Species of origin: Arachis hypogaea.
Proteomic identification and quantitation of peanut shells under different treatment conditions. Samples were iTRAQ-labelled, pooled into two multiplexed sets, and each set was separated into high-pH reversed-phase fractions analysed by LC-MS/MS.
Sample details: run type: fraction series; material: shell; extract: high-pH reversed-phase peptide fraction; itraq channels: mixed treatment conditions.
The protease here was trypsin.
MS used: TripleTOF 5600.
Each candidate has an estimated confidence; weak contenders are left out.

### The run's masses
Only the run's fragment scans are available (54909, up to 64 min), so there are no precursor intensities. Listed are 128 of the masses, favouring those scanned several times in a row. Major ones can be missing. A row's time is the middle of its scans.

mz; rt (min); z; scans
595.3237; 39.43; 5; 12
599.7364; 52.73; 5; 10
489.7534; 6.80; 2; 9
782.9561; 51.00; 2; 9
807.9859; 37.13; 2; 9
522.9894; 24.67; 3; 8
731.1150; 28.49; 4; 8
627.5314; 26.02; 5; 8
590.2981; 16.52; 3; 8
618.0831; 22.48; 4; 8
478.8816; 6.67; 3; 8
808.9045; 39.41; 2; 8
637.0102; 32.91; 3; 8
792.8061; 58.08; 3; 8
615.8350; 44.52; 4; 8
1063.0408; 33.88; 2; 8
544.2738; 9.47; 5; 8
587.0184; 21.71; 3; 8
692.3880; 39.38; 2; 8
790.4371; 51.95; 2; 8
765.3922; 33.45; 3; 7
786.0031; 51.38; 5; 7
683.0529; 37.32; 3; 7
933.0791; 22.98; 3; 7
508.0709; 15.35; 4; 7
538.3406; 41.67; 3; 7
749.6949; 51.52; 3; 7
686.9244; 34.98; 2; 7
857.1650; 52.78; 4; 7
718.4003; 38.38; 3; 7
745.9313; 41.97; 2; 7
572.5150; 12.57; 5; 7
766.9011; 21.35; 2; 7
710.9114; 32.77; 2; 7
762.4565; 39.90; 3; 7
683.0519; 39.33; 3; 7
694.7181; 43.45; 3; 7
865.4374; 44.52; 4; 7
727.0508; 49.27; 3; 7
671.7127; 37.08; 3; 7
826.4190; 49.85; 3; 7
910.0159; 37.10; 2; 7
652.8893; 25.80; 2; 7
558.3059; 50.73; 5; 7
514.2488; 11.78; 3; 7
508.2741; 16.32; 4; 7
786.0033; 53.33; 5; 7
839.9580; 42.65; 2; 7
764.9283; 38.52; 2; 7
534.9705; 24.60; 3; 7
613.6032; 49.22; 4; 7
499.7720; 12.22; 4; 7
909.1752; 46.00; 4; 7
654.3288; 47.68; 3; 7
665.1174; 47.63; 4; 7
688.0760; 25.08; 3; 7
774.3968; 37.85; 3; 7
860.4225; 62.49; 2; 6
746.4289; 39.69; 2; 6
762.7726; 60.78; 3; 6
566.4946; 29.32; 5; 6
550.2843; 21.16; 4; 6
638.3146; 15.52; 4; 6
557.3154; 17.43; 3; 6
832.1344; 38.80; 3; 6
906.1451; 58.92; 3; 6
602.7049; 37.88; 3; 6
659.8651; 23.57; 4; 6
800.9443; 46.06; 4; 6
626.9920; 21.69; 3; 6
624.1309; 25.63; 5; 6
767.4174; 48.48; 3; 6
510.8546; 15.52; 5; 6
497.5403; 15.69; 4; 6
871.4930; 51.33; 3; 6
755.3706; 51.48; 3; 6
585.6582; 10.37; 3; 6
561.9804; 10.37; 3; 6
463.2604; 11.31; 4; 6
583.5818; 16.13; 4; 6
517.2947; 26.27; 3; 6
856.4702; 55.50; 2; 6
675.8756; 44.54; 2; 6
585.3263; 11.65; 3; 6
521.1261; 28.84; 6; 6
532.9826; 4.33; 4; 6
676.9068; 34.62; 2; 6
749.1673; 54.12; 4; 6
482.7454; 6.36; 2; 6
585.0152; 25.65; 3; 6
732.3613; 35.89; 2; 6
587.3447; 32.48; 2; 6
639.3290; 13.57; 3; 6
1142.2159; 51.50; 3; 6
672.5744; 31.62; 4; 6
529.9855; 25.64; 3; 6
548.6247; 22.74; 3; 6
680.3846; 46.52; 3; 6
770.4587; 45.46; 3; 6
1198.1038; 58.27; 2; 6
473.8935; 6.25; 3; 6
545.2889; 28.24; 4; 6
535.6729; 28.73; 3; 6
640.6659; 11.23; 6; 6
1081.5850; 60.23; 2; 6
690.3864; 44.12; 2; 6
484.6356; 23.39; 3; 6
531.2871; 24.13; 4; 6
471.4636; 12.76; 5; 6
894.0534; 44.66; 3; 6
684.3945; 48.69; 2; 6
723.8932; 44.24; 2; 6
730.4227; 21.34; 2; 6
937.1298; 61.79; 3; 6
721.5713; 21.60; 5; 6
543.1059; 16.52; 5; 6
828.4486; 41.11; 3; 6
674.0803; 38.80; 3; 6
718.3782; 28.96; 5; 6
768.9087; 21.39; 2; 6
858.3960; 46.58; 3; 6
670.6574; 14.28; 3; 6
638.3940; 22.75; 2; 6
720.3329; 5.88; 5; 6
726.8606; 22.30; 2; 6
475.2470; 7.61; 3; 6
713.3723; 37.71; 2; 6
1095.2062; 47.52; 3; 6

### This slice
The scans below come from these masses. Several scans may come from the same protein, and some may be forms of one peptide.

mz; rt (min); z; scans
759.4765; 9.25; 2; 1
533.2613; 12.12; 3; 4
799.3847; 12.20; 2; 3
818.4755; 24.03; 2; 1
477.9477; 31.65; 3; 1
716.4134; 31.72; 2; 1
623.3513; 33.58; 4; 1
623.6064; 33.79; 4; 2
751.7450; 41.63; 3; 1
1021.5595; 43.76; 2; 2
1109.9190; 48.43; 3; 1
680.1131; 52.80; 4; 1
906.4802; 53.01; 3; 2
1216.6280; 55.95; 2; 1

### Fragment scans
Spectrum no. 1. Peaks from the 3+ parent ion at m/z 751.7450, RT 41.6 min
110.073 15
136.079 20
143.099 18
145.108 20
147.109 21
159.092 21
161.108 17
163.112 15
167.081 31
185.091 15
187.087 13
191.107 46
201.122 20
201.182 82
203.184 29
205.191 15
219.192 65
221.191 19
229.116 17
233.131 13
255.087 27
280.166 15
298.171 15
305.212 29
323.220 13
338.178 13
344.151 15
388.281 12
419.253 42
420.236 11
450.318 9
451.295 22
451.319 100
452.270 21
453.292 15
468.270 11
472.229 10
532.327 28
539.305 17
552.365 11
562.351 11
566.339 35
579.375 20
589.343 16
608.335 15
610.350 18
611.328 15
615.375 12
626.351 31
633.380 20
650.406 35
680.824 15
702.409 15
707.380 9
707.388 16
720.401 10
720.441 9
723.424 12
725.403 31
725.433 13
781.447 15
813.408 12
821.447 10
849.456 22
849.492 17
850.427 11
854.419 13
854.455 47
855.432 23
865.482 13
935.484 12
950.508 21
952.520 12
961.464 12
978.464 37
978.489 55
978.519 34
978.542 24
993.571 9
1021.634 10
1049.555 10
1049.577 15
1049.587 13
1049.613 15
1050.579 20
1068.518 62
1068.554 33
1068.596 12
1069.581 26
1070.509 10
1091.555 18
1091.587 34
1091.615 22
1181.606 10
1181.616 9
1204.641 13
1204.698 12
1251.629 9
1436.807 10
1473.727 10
Ions assigned: immonium W (159.092) | whole tag (305.212) | b1 (419.253) | y1 (451.319) | y5-NH3^2 (468.270) | b2 (532.327) | y2 (566.339) | b3-H2O (615.375) | b3 (633.380) | b4-H2O (702.409) | b5 (849.456) | a6 (950.508) | y5 (952.520) | b6-NH3 (961.464) | b6 (978.519) | y6 (1049.587) | b7 (1091.587)
Ranking:
  [iTRAQ8plex]-NLTSEELLPSLWDK[iTRAQ8plex] - very strong, 99%
Protein: Exocyst complex component Sec3 PIP2-binding N-terminal domain-containing protein (Ahy_B06g086057, A0A444YWN3)

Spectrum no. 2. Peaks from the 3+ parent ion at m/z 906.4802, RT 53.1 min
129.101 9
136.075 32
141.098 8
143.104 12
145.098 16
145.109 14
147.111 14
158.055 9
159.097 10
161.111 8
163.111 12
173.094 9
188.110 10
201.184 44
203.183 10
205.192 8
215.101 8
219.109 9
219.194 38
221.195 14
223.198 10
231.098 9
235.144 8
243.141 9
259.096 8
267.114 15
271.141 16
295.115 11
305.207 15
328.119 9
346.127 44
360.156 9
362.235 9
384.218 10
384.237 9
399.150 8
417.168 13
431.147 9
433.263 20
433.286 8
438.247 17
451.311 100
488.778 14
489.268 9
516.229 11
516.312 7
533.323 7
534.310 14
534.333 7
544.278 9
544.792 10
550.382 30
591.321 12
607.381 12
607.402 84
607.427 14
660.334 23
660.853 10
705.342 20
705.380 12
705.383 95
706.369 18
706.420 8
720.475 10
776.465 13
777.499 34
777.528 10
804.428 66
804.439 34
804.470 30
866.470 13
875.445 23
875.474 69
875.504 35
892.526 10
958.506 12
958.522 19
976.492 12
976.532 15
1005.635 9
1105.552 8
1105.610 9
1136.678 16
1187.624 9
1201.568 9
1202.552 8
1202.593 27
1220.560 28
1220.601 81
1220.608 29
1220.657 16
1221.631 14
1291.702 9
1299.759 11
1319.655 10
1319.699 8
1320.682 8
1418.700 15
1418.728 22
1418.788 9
Ions assigned: immonium Y (136.075) | int(MLD) (360.156) | b1 (362.235) | b2 (433.263) | y1 (451.311) | b3-H2O (516.312) | b3 (534.310) | y2 (550.382) | y3 (607.402) | b5 (705.383) | y4 (720.475) | y5 (777.528) | b6 (804.439) | b7 (875.504) | y6 (892.526) | b8-H2O (958.522) | b8 (976.532) | y7 (1005.635) | b9 (1105.552) | y8 (1136.678) | b10-H2O (1202.593) | b10 (1220.608) | b11 (1319.655) | b12 (1418.728)
Ranking:
  [iTRAQ8plex]-GATGNVATEDVVYMLDGIGVK[iTRAQ8plex] - very strong, 99%
Protein: hydroxymethylglutaryl-CoA lyase (Ahy_A04g017695, A0A445DBS4)

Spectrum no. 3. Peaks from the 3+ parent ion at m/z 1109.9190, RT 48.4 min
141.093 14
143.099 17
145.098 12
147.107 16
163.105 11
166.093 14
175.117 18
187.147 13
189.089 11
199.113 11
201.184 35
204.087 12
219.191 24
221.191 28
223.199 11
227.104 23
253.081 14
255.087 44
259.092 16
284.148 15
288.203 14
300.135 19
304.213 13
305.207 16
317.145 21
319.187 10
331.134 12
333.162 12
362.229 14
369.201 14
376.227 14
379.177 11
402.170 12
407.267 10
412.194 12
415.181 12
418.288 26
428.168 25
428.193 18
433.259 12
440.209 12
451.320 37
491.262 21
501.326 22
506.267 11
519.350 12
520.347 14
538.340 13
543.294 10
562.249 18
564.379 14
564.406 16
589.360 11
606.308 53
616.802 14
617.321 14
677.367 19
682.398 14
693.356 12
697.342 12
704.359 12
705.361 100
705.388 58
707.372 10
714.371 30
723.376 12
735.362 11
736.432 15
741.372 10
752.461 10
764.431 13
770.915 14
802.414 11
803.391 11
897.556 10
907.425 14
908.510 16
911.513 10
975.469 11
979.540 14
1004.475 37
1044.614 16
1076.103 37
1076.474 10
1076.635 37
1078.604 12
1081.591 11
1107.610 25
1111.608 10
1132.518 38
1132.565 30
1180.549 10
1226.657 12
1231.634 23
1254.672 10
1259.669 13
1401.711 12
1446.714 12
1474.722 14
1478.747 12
Ions assigned: whole tag (305.207) | y1 (451.320) | y2-H2O (520.347) | y2 (538.340) | b3 (606.308) | a4 (677.367) | y4 (682.398) | b4 (705.361) | b5 (802.414) | y6 (911.513) | b7 (1004.475) | b8 (1132.518) | b9 (1231.634) | y21-H2O^2 (1254.672)
Ranking:
  [iTRAQ8plex]-ADDVPSDQVLTLAIPETSFLQTGSSK[iTRAQ8plex] - strong, 90%
Protein: non-specific serine/threonine protein kinase (Ahy_B03g067841, A0A445A7V6)

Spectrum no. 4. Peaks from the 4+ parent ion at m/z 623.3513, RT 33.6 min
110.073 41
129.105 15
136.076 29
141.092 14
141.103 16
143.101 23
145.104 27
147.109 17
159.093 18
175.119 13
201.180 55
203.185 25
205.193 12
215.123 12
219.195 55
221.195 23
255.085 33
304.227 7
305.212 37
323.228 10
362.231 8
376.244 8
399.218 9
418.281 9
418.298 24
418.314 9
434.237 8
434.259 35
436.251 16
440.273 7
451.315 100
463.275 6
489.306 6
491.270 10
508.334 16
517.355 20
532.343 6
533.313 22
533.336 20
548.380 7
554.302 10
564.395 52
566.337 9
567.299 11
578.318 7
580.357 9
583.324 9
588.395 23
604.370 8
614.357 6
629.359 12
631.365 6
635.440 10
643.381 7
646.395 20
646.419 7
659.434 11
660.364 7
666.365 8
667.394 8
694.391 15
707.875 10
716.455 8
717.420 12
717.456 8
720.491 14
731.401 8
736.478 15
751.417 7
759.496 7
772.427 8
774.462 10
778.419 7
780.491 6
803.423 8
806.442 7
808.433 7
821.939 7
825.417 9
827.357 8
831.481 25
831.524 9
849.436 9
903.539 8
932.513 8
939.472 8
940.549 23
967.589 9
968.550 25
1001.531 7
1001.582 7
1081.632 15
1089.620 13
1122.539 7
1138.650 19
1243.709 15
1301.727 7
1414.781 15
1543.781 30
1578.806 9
Ions assigned: immonium H (110.073) | whole tag (305.212) | b1 (434.259) | y1 (451.315) | b2 (533.313) | y2 (564.395) | b3 (646.419) | b11^2 (707.875) | b4 (717.456) | y4 (720.491) | b5 (774.462) | b13^2 (821.939) | b6 (831.481) | y5-NH3 (831.524) | a7 (940.549) | b7 (968.550) | b8 (1081.632) | b9 (1138.650) | b11 (1414.781) | b12 (1543.781)
Ranking:
  [iTRAQ8plex]-EVLAGGHLGFEEVQGVLK[iTRAQ8plex] - very strong, 99%
Protein: Anthranilate phosphoribosyltransferase (Ahy_B03g062816, A0A444ZVD6)

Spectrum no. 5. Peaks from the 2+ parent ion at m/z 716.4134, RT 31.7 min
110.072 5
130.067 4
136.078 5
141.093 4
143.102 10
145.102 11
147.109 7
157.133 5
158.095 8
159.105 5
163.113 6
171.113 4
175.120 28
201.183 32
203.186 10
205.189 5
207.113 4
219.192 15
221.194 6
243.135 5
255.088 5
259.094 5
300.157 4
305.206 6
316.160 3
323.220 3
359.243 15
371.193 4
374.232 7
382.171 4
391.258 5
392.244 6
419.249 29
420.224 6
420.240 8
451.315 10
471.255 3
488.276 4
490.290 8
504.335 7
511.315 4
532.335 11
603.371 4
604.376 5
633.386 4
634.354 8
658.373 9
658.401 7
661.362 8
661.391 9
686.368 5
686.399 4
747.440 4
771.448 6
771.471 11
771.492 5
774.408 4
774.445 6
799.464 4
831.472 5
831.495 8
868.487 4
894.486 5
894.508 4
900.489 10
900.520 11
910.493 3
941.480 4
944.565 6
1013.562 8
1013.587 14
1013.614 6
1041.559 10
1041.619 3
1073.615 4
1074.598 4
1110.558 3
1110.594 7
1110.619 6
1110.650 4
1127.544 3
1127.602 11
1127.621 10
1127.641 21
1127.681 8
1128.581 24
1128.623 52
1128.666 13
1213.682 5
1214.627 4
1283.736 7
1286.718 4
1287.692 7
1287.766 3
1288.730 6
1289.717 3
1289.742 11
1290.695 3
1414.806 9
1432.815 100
Ions assigned: y1-NH3 (158.095) | y1 (175.120) | int(ELG) (300.157) | y3 (359.243) | int(GLEA) (371.193) | a1 (391.258) | b1 (419.249) | y4-NH3 (471.255) | y4 (488.276) | a2 (504.335) | b2 (532.335) | a3 (633.386) | y6 (658.401) | b3 (661.391) | y7 (771.471) | b5 (831.495) | y8 (900.520) | b6 (944.565) | y9 (1013.587) | b7 (1073.615) | b8-NH3 (1127.621)
Ranking:
  [iTRAQ8plex]-NIELGLEALR - very strong, 99%
Protein: Anthranilate phosphoribosyltransferase (Ahy_B03g062816, A0A444ZVD6)

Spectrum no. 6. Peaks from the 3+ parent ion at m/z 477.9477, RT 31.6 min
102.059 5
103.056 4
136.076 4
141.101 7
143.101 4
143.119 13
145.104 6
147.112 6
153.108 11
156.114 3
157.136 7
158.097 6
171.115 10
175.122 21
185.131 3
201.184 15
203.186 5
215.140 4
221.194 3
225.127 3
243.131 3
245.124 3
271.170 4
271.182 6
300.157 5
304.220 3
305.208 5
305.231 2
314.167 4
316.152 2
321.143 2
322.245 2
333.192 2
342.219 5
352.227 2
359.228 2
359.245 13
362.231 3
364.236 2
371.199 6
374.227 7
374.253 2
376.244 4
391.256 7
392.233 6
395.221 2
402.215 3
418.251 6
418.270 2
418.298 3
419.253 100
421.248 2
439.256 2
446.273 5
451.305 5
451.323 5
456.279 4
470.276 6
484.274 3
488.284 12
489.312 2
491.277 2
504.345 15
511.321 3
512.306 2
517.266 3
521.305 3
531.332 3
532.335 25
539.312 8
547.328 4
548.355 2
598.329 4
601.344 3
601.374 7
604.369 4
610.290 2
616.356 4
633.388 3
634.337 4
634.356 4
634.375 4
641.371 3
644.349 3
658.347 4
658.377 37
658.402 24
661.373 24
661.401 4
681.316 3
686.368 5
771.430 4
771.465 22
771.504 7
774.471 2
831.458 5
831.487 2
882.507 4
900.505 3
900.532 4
The same neutral mass as scan 5, at another charge and at about the same time. Shared peaks include scan 5's b1, b2, b5, y1, y3, y4, y7 and y8.
Ions assigned: y1 (175.122) | int(IE-CO) (215.140) | int(IE) (243.131) | y2-NH3 (271.182) | int(ELG) (300.157) | y3-NH3 (342.219) | y3 (359.245) | a1 (391.256) | b1 (419.253) | y4-H2O (470.276) | y4 (488.284) | a2 (504.345) | b2 (532.335) | y5 (601.374) | a3 (633.388) | y6-NH3 (641.371) | b3-NH3 (644.349) | y6 (658.377) | b3 (661.373) | y7 (771.465) | b4 (774.471) | b5 (831.487) | y8-H2O (882.507) | y8 (900.505)
Ranking:
  [iTRAQ8plex]-NIELGLEALR - very strong, 99%
Protein: Anthranilate phosphoribosyltransferase (Ahy_B03g062816, A0A444ZVD6)

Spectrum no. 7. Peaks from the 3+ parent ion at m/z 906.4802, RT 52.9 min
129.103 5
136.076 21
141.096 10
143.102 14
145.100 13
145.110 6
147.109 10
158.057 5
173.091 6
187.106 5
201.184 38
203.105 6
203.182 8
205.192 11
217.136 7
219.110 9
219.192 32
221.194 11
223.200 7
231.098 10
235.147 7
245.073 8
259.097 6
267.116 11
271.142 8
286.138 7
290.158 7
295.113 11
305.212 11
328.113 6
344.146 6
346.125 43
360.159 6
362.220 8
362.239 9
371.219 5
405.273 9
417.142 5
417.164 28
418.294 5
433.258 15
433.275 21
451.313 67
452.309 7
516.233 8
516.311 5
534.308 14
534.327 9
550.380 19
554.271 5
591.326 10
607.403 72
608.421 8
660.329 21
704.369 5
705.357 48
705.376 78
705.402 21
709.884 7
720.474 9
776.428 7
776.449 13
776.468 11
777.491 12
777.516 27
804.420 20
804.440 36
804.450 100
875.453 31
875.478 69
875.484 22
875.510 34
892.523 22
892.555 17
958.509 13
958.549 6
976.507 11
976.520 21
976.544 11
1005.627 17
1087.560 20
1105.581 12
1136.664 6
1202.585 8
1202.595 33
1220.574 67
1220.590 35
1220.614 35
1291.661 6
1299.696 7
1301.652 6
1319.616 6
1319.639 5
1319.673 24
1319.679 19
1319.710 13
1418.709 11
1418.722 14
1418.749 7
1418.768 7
Same precursor as scan 2 and at about the same time. The peaks in common include scan 2's b11, b12, y1, y2, y3, y5, y7 and y8.
Ions assigned: immonium Y (136.076) | int(AT) (173.091) | int(TE-CO) (203.105) | int(TE) (231.098) | int(YM-CO) (267.116) | int(GNV) (271.142) | int(LDG) (286.138) | int(YM) (295.113) | whole tag (305.212) | int(TED-H2O) (328.113) | int(EDV) (344.146) | int(TED) (346.125) | int(MLD) (360.159) | b1 (362.239) | a2 (405.273) | int(ATED) (417.164) | b2 (433.275) | y1 (451.313) | b3-H2O (516.311) | b3 (534.327) | y2 (550.380) | y3 (607.403) | b5 (705.376) | y5 (777.516) | b6 (804.450) | b7 (875.484) | y6-NH3 (875.510) | y6 (892.555) | b8-H2O (958.509) | b8 (976.544) | y7 (1005.627) | b9-H2O (1087.560) | b9 (1105.581) | y8 (1136.664) | b10-H2O (1202.595) | b10 (1220.614) | b11-H2O (1301.652) | b11 (1319.673) | b12 (1418.749)
Ranking:
  [iTRAQ8plex]-GATGNVATEDVVYMLDGIGVK[iTRAQ8plex] - very strong, 99%
Protein: hydroxymethylglutaryl-CoA lyase (Ahy_A04g017695, A0A445DBS4)

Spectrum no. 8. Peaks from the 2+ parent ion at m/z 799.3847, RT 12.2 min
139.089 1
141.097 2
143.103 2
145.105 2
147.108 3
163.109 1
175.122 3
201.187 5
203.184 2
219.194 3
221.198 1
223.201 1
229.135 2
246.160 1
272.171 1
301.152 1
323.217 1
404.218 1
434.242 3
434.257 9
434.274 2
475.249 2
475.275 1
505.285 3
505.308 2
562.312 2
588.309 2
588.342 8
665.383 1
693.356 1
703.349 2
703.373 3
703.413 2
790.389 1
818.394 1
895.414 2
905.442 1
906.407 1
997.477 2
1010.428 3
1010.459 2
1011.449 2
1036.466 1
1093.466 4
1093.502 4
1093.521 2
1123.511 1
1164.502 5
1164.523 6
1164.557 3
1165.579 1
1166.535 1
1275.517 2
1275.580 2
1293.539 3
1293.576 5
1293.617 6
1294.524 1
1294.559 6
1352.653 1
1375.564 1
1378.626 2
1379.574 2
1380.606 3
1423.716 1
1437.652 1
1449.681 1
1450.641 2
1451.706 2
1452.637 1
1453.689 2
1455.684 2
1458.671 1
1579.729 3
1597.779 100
Ions assigned: y1 (175.122) | y2 (246.160) | int(ASAA) (301.152) | y4 (404.218) | b1 (434.257) | b2 (505.285) | b3 (562.312) | y6 (588.342) | b4 (693.356) | y7 (703.373) | parent-H2O^2 (790.389) | y8 (818.394) | b6 (895.414) | y9 (905.442) | b7 (1010.428) | y10 (1036.466) | y11 (1093.502) | b8 (1123.511) | y12 (1164.523) | b11 (1352.653) | parent (1597.779)
Ranking:
  [iTRAQ8plex]-EAGMSDDIASAAR - very strong, 99%
Protein: 6-phosphogluconate dehydrogenase, decarboxylating (Ahy_A04g020728, A0A445DIG0)

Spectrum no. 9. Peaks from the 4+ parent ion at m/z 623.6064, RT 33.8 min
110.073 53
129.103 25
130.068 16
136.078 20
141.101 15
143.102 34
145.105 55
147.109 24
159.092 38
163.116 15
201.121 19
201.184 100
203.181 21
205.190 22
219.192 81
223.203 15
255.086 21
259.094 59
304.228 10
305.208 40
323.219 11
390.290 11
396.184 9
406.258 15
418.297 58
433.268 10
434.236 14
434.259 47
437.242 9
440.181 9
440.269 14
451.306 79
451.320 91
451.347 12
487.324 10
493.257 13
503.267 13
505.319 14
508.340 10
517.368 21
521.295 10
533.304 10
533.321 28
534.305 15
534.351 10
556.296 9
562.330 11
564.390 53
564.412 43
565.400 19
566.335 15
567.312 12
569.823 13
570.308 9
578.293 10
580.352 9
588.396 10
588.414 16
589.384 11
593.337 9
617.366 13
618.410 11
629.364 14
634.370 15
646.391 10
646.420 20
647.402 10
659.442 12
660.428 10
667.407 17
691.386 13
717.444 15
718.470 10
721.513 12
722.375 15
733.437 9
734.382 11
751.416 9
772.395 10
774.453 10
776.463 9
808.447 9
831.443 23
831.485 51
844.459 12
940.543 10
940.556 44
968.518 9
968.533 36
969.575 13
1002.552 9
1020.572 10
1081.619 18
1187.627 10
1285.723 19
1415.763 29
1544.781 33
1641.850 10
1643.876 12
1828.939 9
Ions assigned: immonium H (110.073) | a1 (406.258) | b1 (434.259) | y1 (451.320) | a2 (505.319) | b2 (533.321) | y2 (564.412) | b9^2 (569.823) | a3 (618.410) | b10-H2O^2 (634.370) | b3 (646.420) | b4 (717.444) | b12^2 (772.395) | b5 (774.453) | b6 (831.485) | a7 (940.556) | b7 (968.533) | b17^2 (1020.572) | b8 (1081.619) | b10 (1285.723)
Ranking:
  [iTRAQ8plex]-EVLAGGHLGFEEVQGVLK[iTRAQ8plex] picked at isotope +1 - very strong, 98%
Protein: Anthranilate phosphoribosyltransferase (Ahy_B03g062816, A0A444ZVD6)

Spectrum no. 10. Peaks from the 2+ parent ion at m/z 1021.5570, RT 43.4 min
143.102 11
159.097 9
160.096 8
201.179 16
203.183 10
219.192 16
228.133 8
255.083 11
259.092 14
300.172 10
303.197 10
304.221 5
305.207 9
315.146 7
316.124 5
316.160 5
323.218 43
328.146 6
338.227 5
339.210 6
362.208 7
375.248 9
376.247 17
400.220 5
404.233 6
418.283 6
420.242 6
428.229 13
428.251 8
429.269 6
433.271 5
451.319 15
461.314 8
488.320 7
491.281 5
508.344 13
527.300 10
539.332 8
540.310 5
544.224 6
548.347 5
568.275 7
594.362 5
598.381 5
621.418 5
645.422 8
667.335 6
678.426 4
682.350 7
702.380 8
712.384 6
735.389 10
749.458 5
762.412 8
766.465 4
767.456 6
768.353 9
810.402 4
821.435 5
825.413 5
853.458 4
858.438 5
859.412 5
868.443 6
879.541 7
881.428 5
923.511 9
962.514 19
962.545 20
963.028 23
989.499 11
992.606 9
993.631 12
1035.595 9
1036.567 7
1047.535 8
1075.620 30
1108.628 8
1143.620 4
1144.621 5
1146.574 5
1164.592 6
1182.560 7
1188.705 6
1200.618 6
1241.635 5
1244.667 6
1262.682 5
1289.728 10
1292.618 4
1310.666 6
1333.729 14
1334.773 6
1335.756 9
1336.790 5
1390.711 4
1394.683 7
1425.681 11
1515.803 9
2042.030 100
Ions assigned: b2 (300.172) | b3 (428.229) | y1 (451.319) | y2 (508.344) | b4 (527.300) | y3 (621.418) | b6-H2O (735.389) | b9-NH3 (1047.535) | y7 (1075.620) | y8 (1188.705)
Ranking:
  LWQVPETLPEEVLGK[iTRAQ8plex] - strong, 85%
Protein: NAD(P)H dehydrogenase (quinone) (Ahy_A02g005799, A0A445DRP4)

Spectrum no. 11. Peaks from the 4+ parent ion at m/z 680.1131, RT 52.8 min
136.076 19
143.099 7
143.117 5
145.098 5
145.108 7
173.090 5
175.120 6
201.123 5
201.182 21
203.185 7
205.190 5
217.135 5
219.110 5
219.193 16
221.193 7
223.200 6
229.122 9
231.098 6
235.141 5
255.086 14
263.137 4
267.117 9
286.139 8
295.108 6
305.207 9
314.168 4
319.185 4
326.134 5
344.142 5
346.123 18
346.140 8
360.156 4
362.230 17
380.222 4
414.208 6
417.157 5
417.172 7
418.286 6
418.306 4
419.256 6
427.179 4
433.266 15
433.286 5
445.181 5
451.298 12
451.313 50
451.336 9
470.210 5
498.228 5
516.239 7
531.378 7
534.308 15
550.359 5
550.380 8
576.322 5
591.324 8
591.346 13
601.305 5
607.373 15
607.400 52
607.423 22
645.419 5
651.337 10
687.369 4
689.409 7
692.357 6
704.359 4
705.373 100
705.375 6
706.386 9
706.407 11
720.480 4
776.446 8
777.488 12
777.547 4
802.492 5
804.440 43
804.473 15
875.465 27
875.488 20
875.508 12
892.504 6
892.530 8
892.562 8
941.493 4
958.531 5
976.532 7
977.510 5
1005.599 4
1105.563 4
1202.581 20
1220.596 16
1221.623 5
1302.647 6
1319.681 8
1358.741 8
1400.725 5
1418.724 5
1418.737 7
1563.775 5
The same neutral mass as scan 2, at another charge and at about the same time. Shared peaks include scan 2's b10, b11, b12, y1, y2, y3, y4 and y6.
Ions assigned: immonium Y (136.076) | int(LDG) (286.139) | whole tag (305.207) | int(DVV) (314.168) | int(EDV) (344.142) | int(TED) (346.123) | int(MLD) (360.156) | b1 (362.230) | int(ATED) (417.157) | int(MLDG) (417.172) | b2 (433.266) | y1 (451.313) | b3 (534.308) | y2 (550.380) | b4 (591.324) | y3 (607.400) | b5-H2O (687.369) | b5 (705.375) | y4 (720.480) | a6 (776.446) | b6 (804.440) | b7 (875.488) | y6-NH3 (875.508) | y6 (892.530) | b8-H2O (958.531) | b8 (976.532) | y7 (1005.599) | b9 (1105.563) | b10-H2O (1202.581) | b10 (1220.596) | b11-NH3 (1302.647) | b11 (1319.681) | b12-H2O (1400.725) | b12 (1418.737) | b13-H2O (1563.775)
Ranking:
  [iTRAQ8plex]-GATGNVATEDVVYMLDGIGVK[iTRAQ8plex] - very strong, 99%
Protein: hydroxymethylglutaryl-CoA lyase (Ahy_A04g017695, A0A445DBS4)

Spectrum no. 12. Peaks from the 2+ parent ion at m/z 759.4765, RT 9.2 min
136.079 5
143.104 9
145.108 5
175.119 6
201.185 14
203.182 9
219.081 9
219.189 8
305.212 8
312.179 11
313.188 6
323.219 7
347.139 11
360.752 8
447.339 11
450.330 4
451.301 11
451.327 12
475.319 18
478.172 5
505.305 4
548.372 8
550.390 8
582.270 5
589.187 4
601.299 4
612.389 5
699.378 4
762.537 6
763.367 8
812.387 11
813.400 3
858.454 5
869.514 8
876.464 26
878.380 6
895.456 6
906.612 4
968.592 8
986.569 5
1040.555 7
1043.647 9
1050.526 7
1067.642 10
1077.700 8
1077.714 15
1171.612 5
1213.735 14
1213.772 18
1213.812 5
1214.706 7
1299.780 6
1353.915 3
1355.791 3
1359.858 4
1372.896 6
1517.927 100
Ions assigned: whole tag (305.212) | y1 (451.327) | b2 (475.319) | y2 (550.390) | y4 (762.537) | b6 (869.514) | b7 (968.592) | y7 (1043.647) | b8 (1067.642)
Ranking:
  [iTRAQ8plex]-GIHSGLVVK[iTRAQ8plex] - moderate, 65%
Protein: Anthranilate phosphoribosyltransferase (Ahy_B03g062816, A0A444ZVD6), if the peptide is right

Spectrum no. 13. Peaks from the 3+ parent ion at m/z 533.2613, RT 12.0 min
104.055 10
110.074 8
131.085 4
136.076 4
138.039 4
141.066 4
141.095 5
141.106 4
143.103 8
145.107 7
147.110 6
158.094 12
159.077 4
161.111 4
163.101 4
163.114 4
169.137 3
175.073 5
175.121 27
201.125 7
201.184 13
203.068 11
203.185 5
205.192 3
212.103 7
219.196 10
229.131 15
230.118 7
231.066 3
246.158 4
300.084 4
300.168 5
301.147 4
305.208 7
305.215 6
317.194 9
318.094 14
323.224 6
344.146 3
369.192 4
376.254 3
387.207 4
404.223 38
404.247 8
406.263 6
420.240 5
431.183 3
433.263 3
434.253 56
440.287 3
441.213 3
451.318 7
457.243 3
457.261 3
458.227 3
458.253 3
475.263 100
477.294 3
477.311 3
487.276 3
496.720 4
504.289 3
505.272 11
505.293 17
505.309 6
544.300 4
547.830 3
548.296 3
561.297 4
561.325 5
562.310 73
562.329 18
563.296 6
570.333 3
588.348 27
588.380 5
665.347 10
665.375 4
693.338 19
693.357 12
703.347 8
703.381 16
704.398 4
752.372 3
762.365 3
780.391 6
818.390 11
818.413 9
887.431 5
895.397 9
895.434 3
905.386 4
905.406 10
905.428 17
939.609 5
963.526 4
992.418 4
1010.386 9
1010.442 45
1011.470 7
Same neutral mass as scan 8, at another charge and at about the same time. The peaks in common include scan 8's b7, y1, y2, y4, y6, y7, y8 and y9.
Ions assigned: immonium M (104.055) | int(AS-H2O) (141.066) | y1-NH3 (158.094) | int(AS) (159.077) | int(SD-CO) (175.073) | y1 (175.121) | int(SD) (203.068) | y2-NH3 (229.131) | y2 (246.158) | int(SDD-H2O) (300.084) | y3-NH3 (300.168) | whole tag (305.215) | y3 (317.194) | int(SDD) (318.094) | int(DDI) (344.146) | y4 (404.223) | a1 (406.263) | b1 (434.253) | y5-H2O (457.243) | y5-NH3 (458.227) | y5 (475.263) | a2 (477.294) | b2-H2O (487.276) | b2 (505.293) | b3-H2O (544.300) | b3 (562.310) | y6-H2O (570.333) | y6 (588.348) | b4 (693.357) | y7 (703.381) | b5-H2O (762.365) | b5 (780.391) | y8 (818.390) | y9-H2O (887.431) | b6 (895.397) | y9 (905.428) | b7-H2O (992.418) | b7 (1010.442)
Ranking:
  [iTRAQ8plex]-EAGMSDDIASAAR - very strong, 99%
Protein: 6-phosphogluconate dehydrogenase, decarboxylating (Ahy_A04g020728, A0A445DIG0)

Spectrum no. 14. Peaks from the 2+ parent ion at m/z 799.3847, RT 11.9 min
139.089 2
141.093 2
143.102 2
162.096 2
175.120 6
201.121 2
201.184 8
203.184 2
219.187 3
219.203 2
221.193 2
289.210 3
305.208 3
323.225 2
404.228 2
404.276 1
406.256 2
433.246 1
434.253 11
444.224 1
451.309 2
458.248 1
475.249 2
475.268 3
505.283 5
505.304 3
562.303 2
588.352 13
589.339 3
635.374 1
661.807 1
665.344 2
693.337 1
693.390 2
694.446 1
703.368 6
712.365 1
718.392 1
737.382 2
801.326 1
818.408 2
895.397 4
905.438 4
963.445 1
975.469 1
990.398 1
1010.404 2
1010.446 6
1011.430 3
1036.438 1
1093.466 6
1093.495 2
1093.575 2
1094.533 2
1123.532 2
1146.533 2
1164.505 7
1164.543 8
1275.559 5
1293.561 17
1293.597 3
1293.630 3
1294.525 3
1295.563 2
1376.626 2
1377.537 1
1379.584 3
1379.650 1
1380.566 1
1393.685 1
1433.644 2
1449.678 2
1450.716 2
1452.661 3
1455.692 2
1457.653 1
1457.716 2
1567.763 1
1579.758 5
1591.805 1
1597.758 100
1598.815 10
The same precursor as scan 8 and at about the same time. Recurring here: that scan's y1, y4, y6, y7, y8, y9, y11 and y12.
Ions assigned: y1 (175.120) | y4 (404.228) | a1 (406.256) | b1 (434.253) | y9-H2O^2 (444.224) | y5 (475.268) | b2 (505.283) | b3 (562.303) | y6 (588.352) | y7 (703.368) | y8 (818.408) | b6 (895.397) | y9 (905.438) | b7 (1010.446) | y11 (1093.495) | b8 (1123.532) | y12-H2O (1146.533) | y12 (1164.543)
Ranking:
  [iTRAQ8plex]-EAGMSDDIASAAR - very strong, 99%
Protein: 6-phosphogluconate dehydrogenase, decarboxylating (Ahy_A04g020728, A0A445DIG0)

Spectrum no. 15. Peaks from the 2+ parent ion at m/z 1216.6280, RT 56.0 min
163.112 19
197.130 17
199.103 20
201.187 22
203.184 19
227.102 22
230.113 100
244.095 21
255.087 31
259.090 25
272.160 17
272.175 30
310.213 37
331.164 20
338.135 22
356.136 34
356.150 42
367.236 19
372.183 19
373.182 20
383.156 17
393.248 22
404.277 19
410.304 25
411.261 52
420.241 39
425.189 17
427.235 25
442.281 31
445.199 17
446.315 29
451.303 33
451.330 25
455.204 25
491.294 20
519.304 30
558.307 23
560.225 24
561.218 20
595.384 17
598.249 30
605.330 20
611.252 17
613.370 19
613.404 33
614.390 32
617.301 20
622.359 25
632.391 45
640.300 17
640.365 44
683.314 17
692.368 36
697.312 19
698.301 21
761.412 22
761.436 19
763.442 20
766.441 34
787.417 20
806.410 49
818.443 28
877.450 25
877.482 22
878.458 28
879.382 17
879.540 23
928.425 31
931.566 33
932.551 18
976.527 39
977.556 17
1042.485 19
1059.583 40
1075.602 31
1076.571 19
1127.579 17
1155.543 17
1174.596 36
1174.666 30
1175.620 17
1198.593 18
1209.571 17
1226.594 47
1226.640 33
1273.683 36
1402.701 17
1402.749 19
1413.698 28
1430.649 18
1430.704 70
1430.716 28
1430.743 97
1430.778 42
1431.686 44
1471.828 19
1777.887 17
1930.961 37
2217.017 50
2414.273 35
Ions assigned: y2 (230.113) | y3 (331.164) | b1 (420.241) | b2 (519.304) | b3-H2O (614.390) | y6-H2O (622.359) | b3 (632.391) | y6 (640.365) | b4 (761.436) | b5 (818.443) | b7 (1059.583) | b9 (1273.683) | b10 (1402.749)
Ranking:
  [iTRAQ8plex]-DVLEGIQDVEGVSFPVLTPN - very strong, 99%
Protein: hydroxymethylglutaryl-CoA lyase (Ahy_A04g017695, A0A445DBS4)

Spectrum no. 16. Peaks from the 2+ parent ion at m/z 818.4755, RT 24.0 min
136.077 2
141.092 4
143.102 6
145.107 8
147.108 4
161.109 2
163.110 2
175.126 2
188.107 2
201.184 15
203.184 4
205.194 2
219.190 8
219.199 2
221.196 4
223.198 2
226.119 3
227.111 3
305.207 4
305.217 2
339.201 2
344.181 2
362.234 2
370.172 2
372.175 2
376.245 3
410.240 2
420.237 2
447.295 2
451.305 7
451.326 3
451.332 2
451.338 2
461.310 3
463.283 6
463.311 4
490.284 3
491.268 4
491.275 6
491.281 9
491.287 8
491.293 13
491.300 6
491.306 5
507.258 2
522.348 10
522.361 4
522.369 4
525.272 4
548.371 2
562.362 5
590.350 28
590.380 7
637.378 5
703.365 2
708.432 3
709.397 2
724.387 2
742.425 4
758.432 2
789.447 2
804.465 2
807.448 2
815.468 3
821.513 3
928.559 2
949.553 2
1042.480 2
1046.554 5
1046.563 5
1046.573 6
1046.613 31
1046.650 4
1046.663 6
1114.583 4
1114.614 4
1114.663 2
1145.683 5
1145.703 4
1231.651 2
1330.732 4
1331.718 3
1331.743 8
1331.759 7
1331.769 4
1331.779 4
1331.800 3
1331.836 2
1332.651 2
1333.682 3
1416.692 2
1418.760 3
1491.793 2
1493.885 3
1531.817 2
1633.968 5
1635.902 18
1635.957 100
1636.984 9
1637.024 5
Ions assigned: int(PQL) (339.201) | int(PQLA) (410.240) | y1 (451.326) | b1 (491.293) | y2 (522.361) | a2 (562.362) | b2 (590.350) | y3 (637.378) | y4 (708.432) | y5-NH3 (804.465) | b4 (815.468) | y5 (821.513) | b5 (928.559) | y6 (949.553) | y7 (1046.613) | b7 (1114.614) | y8 (1145.683) | parent (1635.957)
Ranking:
  [iTRAQ8plex]-WVPQLADAK[iTRAQ8plex] - very strong, 99%
Protein: hydroxymethylglutaryl-CoA lyase (Ahy_A04g017695, A0A445DBS4)

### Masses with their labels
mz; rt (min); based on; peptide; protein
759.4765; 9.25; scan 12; [iTRAQ8plex]-GIHSGLVVK[iTRAQ8plex] (uncertain); Anthranilate phosphoribosyltransferase (A0A444ZVD6), if the peptide is right
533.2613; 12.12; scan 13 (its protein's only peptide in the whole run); [iTRAQ8plex]-EAGMSDDIASAAR; 6-phosphogluconate dehydrogenase, decarboxylating (A0A445DIG0) (rests on one peptide)
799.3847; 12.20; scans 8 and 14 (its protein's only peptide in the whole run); [iTRAQ8plex]-EAGMSDDIASAAR; 6-phosphogluconate dehydrogenase, decarboxylating (A0A445DIG0) (rests on one peptide)
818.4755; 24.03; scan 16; [iTRAQ8plex]-WVPQLADAK[iTRAQ8plex]; hydroxymethylglutaryl-CoA lyase (A0A445DBS4)
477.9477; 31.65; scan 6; [iTRAQ8plex]-NIELGLEALR; Anthranilate phosphoribosyltransferase (A0A444ZVD6)
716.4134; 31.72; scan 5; [iTRAQ8plex]-NIELGLEALR; Anthranilate phosphoribosyltransferase (A0A444ZVD6)
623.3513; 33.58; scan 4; [iTRAQ8plex]-EVLAGGHLGFEEVQGVLK[iTRAQ8plex]; Anthranilate phosphoribosyltransferase (A0A444ZVD6)
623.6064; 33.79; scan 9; [iTRAQ8plex]-EVLAGGHLGFEEVQGVLK[iTRAQ8plex] picked at isotope +1; Anthranilate phosphoribosyltransferase (A0A444ZVD6)
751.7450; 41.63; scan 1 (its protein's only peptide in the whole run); [iTRAQ8plex]-NLTSEELLPSLWDK[iTRAQ8plex]; Exocyst complex component Sec3 PIP2-binding N-terminal domain-containing protein (A0A444YWN3) (rests on one peptide)
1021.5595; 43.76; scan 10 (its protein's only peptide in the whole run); LWQVPETLPEEVLGK[iTRAQ8plex]; NAD(P)H dehydrogenase (quinone) (A0A445DRP4) (rests on one peptide)
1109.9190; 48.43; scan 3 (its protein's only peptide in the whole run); [iTRAQ8plex]-ADDVPSDQVLTLAIPETSFLQTGSSK[iTRAQ8plex]; non-specific serine/threonine protein kinase (A0A445A7V6) (rests on one peptide)
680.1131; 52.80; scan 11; [iTRAQ8plex]-GATGNVATEDVVYMLDGIGVK[iTRAQ8plex]; hydroxymethylglutaryl-CoA lyase (A0A445DBS4)
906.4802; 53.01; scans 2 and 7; [iTRAQ8plex]-GATGNVATEDVVYMLDGIGVK[iTRAQ8plex]; hydroxymethylglutaryl-CoA lyase (A0A445DBS4)
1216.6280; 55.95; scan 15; [iTRAQ8plex]-DVLEGIQDVEGVSFPVLTPN; hydroxymethylglutaryl-CoA lyase (A0A445DBS4)

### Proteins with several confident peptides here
- Scans 2, 7, 11, 15 and 16: 3 peptides of hydroxymethylglutaryl-CoA lyase (Ahy_A04g017695, A0A445DBS4). These scans cover residues 220-248 and 410-430 of its 1008 residues.
- Scans 4, 5, 6 and 9: 2 peptides of Anthranilate phosphoribosyltransferase (Ahy_B03g062816, A0A444ZVD6). These scans cover residues 219-236 and 537-546 of its 606 residues. Scan 12 may belong here too.